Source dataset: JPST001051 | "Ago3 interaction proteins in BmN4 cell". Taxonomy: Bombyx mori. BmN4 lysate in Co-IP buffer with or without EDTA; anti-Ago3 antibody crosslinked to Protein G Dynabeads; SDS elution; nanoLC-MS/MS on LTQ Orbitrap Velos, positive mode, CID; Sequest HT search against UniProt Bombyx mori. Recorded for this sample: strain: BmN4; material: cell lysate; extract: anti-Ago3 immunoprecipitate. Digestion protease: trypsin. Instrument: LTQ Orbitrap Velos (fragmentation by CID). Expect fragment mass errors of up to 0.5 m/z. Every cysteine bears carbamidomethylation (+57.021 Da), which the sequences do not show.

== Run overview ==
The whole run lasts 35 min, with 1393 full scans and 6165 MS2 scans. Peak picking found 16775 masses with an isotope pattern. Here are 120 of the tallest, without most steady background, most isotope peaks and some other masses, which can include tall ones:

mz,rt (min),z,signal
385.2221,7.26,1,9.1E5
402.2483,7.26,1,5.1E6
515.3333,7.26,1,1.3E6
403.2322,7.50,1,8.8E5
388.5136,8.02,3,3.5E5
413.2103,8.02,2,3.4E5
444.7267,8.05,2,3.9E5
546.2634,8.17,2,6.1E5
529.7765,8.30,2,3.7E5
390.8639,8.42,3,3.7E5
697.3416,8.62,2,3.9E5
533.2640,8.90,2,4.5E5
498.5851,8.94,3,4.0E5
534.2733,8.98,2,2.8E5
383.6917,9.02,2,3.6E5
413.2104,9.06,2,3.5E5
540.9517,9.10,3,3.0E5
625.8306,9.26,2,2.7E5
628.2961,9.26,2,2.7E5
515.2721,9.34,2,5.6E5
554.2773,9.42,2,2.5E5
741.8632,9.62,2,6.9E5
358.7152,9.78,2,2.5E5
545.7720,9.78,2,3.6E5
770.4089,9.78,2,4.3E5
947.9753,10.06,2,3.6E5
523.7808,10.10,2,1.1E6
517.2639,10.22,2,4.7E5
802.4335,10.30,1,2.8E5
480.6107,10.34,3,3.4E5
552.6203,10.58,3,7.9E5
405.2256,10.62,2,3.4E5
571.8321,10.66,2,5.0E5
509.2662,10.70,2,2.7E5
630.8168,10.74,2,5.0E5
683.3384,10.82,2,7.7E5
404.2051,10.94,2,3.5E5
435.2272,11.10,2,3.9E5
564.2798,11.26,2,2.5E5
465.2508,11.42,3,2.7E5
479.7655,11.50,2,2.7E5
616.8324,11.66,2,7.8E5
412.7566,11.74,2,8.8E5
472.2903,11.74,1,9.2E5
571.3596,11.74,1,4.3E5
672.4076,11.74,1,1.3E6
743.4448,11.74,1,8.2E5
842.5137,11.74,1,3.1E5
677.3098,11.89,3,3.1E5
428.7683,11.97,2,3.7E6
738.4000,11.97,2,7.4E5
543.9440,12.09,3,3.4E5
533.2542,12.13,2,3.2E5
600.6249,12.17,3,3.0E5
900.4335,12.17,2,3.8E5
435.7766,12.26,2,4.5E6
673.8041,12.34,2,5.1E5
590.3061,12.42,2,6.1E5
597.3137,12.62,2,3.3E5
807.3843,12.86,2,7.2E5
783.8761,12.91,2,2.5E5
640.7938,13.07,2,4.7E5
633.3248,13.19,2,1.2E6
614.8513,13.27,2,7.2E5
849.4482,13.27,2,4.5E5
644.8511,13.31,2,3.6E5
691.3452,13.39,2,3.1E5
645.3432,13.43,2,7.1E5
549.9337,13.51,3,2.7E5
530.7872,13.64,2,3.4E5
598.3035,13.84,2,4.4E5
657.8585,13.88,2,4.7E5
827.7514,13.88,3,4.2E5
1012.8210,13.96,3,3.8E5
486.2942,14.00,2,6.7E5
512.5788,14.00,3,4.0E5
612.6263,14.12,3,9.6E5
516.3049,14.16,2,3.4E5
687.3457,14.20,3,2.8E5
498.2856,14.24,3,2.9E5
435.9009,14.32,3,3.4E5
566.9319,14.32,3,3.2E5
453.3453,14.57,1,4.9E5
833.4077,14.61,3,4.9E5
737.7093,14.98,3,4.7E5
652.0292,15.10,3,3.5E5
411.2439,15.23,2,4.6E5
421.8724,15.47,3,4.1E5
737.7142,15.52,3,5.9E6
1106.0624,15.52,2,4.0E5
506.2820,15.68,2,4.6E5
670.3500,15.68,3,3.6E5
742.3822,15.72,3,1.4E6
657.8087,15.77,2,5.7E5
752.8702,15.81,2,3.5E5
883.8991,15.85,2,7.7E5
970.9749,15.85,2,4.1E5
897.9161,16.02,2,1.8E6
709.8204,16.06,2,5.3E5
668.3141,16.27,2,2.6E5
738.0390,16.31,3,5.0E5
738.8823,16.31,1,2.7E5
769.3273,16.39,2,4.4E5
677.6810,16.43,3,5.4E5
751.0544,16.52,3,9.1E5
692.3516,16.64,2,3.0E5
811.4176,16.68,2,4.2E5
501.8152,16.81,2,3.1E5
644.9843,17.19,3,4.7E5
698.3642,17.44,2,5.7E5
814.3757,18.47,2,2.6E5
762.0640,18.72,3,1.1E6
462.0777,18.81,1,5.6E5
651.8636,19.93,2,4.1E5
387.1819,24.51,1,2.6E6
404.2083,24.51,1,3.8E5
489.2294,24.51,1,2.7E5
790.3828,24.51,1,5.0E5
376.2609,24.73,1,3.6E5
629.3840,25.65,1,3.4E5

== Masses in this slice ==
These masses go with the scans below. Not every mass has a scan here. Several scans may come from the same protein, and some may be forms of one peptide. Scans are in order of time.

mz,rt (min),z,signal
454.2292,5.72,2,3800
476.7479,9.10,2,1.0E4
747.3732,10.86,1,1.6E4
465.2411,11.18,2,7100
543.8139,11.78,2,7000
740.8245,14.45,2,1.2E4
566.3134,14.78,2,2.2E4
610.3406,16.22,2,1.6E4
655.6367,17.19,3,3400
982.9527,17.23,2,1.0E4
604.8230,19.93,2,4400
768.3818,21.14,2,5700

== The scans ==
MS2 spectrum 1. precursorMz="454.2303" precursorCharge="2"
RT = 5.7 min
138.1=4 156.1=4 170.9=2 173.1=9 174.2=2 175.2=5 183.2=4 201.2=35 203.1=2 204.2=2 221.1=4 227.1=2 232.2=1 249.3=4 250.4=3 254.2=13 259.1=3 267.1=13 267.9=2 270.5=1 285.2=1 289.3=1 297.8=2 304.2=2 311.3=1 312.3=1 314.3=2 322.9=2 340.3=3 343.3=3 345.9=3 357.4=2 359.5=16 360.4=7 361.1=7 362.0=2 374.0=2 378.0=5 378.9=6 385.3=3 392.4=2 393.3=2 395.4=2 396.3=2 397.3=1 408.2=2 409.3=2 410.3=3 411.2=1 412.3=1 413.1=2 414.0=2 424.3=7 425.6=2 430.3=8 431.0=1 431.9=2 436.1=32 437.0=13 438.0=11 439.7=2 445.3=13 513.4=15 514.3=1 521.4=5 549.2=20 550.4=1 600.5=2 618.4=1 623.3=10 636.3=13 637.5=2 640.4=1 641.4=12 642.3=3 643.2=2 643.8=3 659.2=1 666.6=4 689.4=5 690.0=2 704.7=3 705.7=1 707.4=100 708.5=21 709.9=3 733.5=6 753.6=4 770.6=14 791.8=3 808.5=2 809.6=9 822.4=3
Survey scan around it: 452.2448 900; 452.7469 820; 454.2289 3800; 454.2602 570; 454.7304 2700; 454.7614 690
Leading candidate: VTASTSEGR, 99%
Identified fragments: 707.4: y7, 201.2: b2, 708.5: y7 iso1, 549.2: y5, 636.3: y6, 445.3: precursor-18(2+), 254.2: b3-18, 173.1: a2, 430.3: y4-18, 361.1: y3, 733.5: b8, 689.4: y7-18, 175.2: y1, 183.2: b2-18, 343.3: y3-18, 808.5: y8, 362.0: y3 iso1, 637.5: y6 iso1, 550.4: y5 iso1

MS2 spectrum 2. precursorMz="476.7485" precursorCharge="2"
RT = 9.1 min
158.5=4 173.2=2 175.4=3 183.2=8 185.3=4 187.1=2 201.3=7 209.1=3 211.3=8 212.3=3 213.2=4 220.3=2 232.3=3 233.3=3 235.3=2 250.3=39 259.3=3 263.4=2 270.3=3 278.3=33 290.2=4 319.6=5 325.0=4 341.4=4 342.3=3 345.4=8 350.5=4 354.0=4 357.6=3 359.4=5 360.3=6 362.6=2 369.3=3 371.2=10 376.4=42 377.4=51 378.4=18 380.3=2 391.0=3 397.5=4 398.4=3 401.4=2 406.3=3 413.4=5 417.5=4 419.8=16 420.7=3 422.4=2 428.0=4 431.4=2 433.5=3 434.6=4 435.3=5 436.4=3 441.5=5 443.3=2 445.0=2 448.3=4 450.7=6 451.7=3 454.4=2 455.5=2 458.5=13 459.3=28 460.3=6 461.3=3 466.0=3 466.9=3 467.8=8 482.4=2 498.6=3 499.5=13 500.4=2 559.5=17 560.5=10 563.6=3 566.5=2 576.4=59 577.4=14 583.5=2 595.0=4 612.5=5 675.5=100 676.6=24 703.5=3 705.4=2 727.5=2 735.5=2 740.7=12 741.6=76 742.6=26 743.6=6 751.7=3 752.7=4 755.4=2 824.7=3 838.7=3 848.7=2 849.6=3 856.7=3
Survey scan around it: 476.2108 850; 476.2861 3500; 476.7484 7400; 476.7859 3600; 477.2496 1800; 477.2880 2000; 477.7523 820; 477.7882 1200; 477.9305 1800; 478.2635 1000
Leading candidate: NYVTVGSGR, 99%
Identified fragments: 675.5: y7, 576.4: y6, 377.4: b3, 376.4: y4, 250.3: a2, 278.3: b2, 676.6: y7 iso1, 378.4: b3 iso1, 559.5: b5-18 or y6-17, 419.8: y8(2+), 360.3: b3-17, 703.5: b7-18, 232.3: y2

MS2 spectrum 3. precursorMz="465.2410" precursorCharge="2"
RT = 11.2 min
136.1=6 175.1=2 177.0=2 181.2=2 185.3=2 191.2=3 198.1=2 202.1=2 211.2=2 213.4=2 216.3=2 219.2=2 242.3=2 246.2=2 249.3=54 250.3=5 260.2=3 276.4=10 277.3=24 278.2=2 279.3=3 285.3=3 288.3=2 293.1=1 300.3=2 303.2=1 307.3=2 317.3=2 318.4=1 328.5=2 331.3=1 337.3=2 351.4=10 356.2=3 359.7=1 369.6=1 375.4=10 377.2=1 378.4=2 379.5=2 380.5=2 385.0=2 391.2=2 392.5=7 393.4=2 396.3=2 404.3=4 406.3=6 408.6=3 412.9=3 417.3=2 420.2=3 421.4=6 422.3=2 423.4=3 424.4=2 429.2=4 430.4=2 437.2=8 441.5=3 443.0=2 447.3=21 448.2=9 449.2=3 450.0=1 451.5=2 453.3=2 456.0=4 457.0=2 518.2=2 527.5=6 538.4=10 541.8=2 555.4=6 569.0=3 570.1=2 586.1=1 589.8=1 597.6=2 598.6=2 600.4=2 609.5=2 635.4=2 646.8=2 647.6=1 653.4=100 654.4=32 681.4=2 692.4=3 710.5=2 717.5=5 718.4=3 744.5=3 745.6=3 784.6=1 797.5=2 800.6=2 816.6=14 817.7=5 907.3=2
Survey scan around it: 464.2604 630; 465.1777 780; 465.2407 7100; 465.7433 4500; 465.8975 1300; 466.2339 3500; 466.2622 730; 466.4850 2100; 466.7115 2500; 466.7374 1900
Leading candidate: IYDYVTR, 99%
Identified fragments: 653.4: y5, 249.3: a2, 277.3: b2, 816.6: y6, 276.4: y2, 538.4: y4, 375.4: y3, 555.4: b4, 136.1: imm. Y, 817.7: y6 iso1

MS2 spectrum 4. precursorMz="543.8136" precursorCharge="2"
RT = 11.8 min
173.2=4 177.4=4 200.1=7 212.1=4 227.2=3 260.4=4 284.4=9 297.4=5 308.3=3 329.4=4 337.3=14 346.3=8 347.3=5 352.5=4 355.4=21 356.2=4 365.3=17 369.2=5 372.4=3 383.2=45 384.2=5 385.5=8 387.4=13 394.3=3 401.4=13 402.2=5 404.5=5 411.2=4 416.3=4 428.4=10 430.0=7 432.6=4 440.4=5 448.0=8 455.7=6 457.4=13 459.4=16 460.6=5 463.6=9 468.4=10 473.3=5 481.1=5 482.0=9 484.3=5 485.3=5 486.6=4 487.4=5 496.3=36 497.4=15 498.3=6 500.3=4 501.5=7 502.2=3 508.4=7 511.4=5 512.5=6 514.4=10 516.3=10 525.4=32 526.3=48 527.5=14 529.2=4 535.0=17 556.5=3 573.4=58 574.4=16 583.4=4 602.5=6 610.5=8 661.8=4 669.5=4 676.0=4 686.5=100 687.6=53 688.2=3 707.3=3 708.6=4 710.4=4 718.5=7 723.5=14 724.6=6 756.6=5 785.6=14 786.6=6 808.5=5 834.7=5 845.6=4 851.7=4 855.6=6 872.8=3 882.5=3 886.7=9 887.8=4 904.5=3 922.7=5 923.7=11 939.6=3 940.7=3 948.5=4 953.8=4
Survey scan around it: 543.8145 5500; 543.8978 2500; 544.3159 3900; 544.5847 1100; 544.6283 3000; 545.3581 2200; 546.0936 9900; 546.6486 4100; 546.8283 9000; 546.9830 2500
Leading candidate: EATVINIQAK, 99%
Identified fragments: 686.5: y6, 573.4: y5, 687.6: y6 iso1, 383.2: b4-18, 496.3: b5-18, 535.0: precursor-18(2+), 459.4: y4, 574.4: y5 iso1, 497.4: b5-18 iso1, 785.6: y7, 723.5: b7-18, 401.4: b4, 514.4: b5, 284.4: b3-18, 886.7: y8, 346.3: y3, 786.6: y7 iso1, 922.7: b9-18, 384.2: b4-18 iso1, 460.6: y4 iso1, 402.2: b4 iso1, 173.2: a2, 887.8: y8 iso1, 669.5: y6-17, 939.6: y9-18

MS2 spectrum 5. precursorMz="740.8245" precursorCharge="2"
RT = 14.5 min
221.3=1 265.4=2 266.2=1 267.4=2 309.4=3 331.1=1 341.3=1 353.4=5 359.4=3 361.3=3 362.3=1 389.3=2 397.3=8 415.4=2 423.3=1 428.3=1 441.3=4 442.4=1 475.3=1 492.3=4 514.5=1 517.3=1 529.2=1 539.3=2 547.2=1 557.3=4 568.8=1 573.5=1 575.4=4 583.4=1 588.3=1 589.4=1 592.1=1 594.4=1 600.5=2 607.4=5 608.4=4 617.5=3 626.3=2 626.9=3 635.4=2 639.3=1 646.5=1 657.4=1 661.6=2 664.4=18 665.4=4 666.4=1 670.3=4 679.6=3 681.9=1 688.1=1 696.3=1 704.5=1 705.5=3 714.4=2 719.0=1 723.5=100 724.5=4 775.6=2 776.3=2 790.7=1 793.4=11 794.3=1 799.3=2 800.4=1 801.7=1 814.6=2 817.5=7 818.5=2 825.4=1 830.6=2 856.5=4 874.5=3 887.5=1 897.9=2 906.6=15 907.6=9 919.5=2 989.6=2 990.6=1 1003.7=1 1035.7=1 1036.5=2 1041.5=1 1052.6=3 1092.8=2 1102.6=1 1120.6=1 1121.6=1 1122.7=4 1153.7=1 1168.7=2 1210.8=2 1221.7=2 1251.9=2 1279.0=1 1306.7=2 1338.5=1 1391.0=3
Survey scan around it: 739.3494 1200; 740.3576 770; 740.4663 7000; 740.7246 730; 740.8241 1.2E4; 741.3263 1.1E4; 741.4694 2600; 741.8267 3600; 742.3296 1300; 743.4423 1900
Leading candidate: AASESELEGDMWR, 99%
Identified fragments: 664.4: y5, 906.6: y7, 793.4: y6, 907.6: y7 iso1, 397.3: y6(2+), 817.5: b8, 607.4: y4, 856.5: b9-18, 1122.7: y9, 575.4: b6, 492.3: y3, 557.3: b6-18, 665.4: y5 iso1, 705.5: y12(2+), 874.5: b9, 361.3: y2, 359.4: b4, 1306.7: b12, 818.5: b8 iso1, 775.6: y6-18, 794.3: y6 iso1

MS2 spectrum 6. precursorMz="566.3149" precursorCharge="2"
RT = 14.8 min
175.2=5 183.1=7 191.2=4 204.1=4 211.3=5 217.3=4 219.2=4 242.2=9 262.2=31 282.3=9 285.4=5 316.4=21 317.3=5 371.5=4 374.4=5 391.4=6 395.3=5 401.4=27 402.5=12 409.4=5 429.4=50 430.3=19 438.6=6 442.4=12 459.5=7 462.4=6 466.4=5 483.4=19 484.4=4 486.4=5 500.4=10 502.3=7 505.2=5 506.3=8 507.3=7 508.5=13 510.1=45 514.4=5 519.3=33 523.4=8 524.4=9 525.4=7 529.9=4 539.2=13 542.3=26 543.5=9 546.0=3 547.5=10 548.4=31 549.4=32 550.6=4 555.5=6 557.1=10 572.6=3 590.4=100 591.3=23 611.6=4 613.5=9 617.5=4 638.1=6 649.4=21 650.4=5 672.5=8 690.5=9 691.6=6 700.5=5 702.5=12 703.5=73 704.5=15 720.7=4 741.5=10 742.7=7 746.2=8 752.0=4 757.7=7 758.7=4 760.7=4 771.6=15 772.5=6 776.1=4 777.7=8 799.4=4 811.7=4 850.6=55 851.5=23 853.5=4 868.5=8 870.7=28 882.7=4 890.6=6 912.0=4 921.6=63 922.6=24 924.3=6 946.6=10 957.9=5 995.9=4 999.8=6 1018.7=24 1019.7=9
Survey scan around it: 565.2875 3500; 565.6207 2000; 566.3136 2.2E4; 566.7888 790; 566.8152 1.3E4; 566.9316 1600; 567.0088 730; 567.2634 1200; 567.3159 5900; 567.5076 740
Leading candidate: IPAFLAQESR, 99%
Identified fragments: 590.4: y5, 703.5: y6, 921.6: y8, 850.6: y7, 429.4: b4, 510.1: y9(2+), 519.3: y4, 262.2: y2, 870.7: b8, 401.4: a4, 1018.7: y9, 922.6: y8 iso1, 851.5: y7 iso1, 591.3: y5 iso1, 430.3: b4 iso1, 704.5: y6 iso1, 741.5: b7, 524.4: b5-18, 282.3: b3, 613.5: b6, 1019.7: y9 iso1, 502.3: y4-17, 183.1: a2, 391.4: y3, 175.2: y1, 211.3: b2, 853.5: b8-17

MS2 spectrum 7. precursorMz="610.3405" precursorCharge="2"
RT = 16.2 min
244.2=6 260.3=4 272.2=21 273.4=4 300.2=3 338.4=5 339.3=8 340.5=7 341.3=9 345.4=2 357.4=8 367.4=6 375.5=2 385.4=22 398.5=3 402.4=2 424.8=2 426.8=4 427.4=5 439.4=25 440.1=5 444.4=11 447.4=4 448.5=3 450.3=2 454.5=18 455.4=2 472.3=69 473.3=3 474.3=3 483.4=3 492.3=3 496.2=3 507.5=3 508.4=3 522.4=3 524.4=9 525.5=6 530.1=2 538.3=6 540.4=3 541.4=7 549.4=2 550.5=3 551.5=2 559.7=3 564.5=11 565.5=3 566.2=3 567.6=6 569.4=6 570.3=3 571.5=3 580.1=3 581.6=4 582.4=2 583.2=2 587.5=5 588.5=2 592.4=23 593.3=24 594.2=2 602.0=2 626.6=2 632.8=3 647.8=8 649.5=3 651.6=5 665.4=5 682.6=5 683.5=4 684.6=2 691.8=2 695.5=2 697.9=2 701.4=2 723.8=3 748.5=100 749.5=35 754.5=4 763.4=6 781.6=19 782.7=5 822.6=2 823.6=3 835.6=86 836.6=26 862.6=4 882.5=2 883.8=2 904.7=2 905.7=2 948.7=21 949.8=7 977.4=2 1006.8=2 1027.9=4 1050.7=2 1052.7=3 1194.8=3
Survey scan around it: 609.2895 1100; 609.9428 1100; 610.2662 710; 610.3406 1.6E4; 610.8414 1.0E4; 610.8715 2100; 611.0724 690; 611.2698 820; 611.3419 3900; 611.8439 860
Leading candidate: GDVLSPLVTYR, 99%
Identified fragments: 748.5: y6, 835.6: y7, 472.3: b5, 749.5: y6 iso1, 836.6: y7 iso1, 439.4: y3, 385.4: b4, 272.2: b3, 948.7: y8, 781.6: b8, 454.5: b5-18, 444.4: a5, 524.4: y9(2+), 357.4: a4, 949.8: y8 iso1, 244.2: a3, 367.4: b4-18, 569.4: b6, 538.3: y4, 338.4: y2, 782.7: b8 iso1, 651.6: y5, 473.3: b5 iso1, 570.3: b6 iso1, 455.4: b5-18 iso1

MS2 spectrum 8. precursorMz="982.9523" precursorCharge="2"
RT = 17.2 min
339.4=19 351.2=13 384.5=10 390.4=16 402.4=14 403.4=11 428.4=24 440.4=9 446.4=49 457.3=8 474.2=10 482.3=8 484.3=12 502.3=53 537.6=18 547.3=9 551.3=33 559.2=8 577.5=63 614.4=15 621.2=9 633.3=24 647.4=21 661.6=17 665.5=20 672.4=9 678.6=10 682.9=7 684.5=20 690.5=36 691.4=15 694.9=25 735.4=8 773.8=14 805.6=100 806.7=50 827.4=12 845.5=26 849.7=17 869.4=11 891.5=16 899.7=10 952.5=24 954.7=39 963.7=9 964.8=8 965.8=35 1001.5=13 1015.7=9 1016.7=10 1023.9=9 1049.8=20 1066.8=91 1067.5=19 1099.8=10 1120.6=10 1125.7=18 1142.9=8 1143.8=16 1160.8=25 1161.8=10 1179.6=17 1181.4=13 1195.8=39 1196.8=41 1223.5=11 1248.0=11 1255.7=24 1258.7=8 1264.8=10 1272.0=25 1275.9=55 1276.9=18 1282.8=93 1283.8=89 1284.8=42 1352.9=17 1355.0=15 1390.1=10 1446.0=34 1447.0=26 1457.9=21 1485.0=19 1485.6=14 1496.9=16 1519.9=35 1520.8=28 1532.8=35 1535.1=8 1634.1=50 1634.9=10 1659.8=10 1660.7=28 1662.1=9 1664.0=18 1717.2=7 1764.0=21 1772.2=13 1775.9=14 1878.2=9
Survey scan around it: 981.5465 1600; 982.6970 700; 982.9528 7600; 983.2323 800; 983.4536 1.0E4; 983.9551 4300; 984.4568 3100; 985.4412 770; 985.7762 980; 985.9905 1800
Leading candidate: TETTSYSENFDLMGTLR, 99%
Identified fragments: 805.6: y7, 1282.8: y11, 1066.8: y9, 1283.8: y11 iso1, 577.5: y5, 1275.9: b11, 502.3: b5-18, 1634.1: y14, 806.7: y7 iso1, 446.4: y4, 1195.8: y10, 690.5: y6, 1532.8: y13, 1519.9: b13, 1446.0: y12, 1520.8: b13 iso1, 1447.0: y12 iso1, 1160.8: b10, 952.5: y8, 428.4: y4-18, 1049.8: y9-17, 665.5: b6-18, 1276.9: b11 iso1, 691.4: y6 iso1, 1264.8: y11-18, 1161.8: b10 iso1, 899.7: b8, 1659.8: b15-18, 1634.9: y14 iso1, 1258.7: b11-17, 1142.9: b10-18, 1717.2: y15-18

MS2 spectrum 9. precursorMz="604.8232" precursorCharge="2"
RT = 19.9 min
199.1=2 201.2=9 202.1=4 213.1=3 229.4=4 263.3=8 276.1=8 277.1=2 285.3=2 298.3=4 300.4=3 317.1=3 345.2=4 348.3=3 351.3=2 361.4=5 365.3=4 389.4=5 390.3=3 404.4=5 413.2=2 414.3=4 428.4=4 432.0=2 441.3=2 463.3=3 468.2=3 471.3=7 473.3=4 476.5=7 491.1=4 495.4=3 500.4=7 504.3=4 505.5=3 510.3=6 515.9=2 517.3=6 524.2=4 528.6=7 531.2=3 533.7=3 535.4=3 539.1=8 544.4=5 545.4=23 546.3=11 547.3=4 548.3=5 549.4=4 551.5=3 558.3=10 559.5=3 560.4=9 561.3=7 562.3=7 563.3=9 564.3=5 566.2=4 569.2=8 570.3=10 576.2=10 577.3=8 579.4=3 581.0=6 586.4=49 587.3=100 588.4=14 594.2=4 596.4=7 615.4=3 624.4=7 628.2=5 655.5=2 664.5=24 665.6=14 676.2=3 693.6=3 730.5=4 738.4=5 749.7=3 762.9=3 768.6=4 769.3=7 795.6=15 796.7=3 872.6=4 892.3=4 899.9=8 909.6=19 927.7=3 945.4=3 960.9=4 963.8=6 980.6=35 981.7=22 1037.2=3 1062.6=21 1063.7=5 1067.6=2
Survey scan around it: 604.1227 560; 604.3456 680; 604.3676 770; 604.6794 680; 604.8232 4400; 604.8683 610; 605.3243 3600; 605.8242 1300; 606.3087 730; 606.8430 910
Leading candidate: DIANMFLSGIK, 99%
Identified fragments: 980.6: y9, 664.5: y6, 545.4: b5, 981.7: y9 iso1, 1062.6: b10, 909.6: y8, 795.6: y7, 665.6: y6 iso1, 546.3: b5 iso1, 201.2: a2, 500.4: y5-17, 1063.7: b10 iso1, 404.4: y4, 414.3: b4, 796.7: y7 iso1

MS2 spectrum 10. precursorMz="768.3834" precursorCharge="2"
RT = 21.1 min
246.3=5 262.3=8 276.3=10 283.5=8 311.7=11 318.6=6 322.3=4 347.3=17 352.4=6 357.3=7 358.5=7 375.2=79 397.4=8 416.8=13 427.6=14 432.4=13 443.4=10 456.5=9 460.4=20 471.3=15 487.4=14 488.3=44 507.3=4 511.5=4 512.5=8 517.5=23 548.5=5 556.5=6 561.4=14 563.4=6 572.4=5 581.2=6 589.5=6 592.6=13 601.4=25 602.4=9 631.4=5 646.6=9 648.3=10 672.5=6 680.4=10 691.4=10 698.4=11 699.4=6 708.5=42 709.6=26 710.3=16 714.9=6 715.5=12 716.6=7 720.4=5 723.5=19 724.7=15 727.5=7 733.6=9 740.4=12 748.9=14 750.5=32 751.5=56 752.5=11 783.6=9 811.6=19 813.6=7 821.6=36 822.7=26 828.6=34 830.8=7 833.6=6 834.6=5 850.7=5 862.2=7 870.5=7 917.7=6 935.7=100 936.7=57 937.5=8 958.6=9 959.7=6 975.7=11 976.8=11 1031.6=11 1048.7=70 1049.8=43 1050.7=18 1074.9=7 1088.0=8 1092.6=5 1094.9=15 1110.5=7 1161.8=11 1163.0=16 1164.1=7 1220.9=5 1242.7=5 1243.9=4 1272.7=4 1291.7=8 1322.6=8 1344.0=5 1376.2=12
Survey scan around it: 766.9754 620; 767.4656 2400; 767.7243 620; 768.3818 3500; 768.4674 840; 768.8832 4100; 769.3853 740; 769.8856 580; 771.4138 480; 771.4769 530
Leading candidate: CDVIINIFEDAAR, 99%
Identified fragments: 935.7: y8, 375.2: b3, 1048.7: y9, 936.7: y8 iso1, 488.3: b4, 1049.8: y9 iso1, 708.5: y6, 821.6: y7, 828.6: b7, 601.4: b5, 460.4: a4, 811.6: b7-17, 347.3: a3, 561.4: y5, 432.4: y4, 715.5: b6, 975.7: b8, 1161.8: y10, 698.4: b6-17, 276.3: b2, 691.4: y6-17, 602.4: b5 iso1, 958.6: b8-17, 357.3: b3-18, 917.7: y8-18, 959.7: b8-17 iso1, 699.4: b6-17 iso1, 246.3: y2, 1272.7: b11-18

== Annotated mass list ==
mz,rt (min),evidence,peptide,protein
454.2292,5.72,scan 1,VTASTSEGR,DNA topoisomerase (A0A8R1WFE6)
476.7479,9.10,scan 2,NYVTVGSGR,DNA topoisomerase (A0A8R1WFE6)
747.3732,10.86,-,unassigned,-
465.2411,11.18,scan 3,IYDYVTR,DNA topoisomerase (A0A8R1WFE6)
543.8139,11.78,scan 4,EATVINIQAK,DNA topoisomerase (A0A8R1WFE6)
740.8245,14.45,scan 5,AASESELEGDMWR,DNA topoisomerase (A0A8R1WFE6)
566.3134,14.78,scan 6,IPAFLAQESR,DNA topoisomerase (A0A8R1WFE6)
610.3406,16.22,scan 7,GDVLSPLVTYR,DNA topoisomerase (A0A8R1WFE6)
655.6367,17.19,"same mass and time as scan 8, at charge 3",TETTSYSENFDLMGTLR,DNA topoisomerase (A0A8R1WFE6)
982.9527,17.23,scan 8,TETTSYSENFDLMGTLR,DNA topoisomerase (A0A8R1WFE6)
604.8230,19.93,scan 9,DIANMFLSGIK,DNA topoisomerase (A0A8R1WFE6)
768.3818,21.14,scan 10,CDVIINIFEDAAR,DNA topoisomerase (A0A8R1WFE6)

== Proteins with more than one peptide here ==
- Scans 1, 2, 3, 4, 5, 6, 7, 8, 9 and 10: 10 peptides of DNA topoisomerase (A0A8R1WFE6). These scans cover residues 97-106, 138-148, 244-252, 267-277, 281-290, 338-354, 394-413, 524-532 and 749-761 of its 855 residues.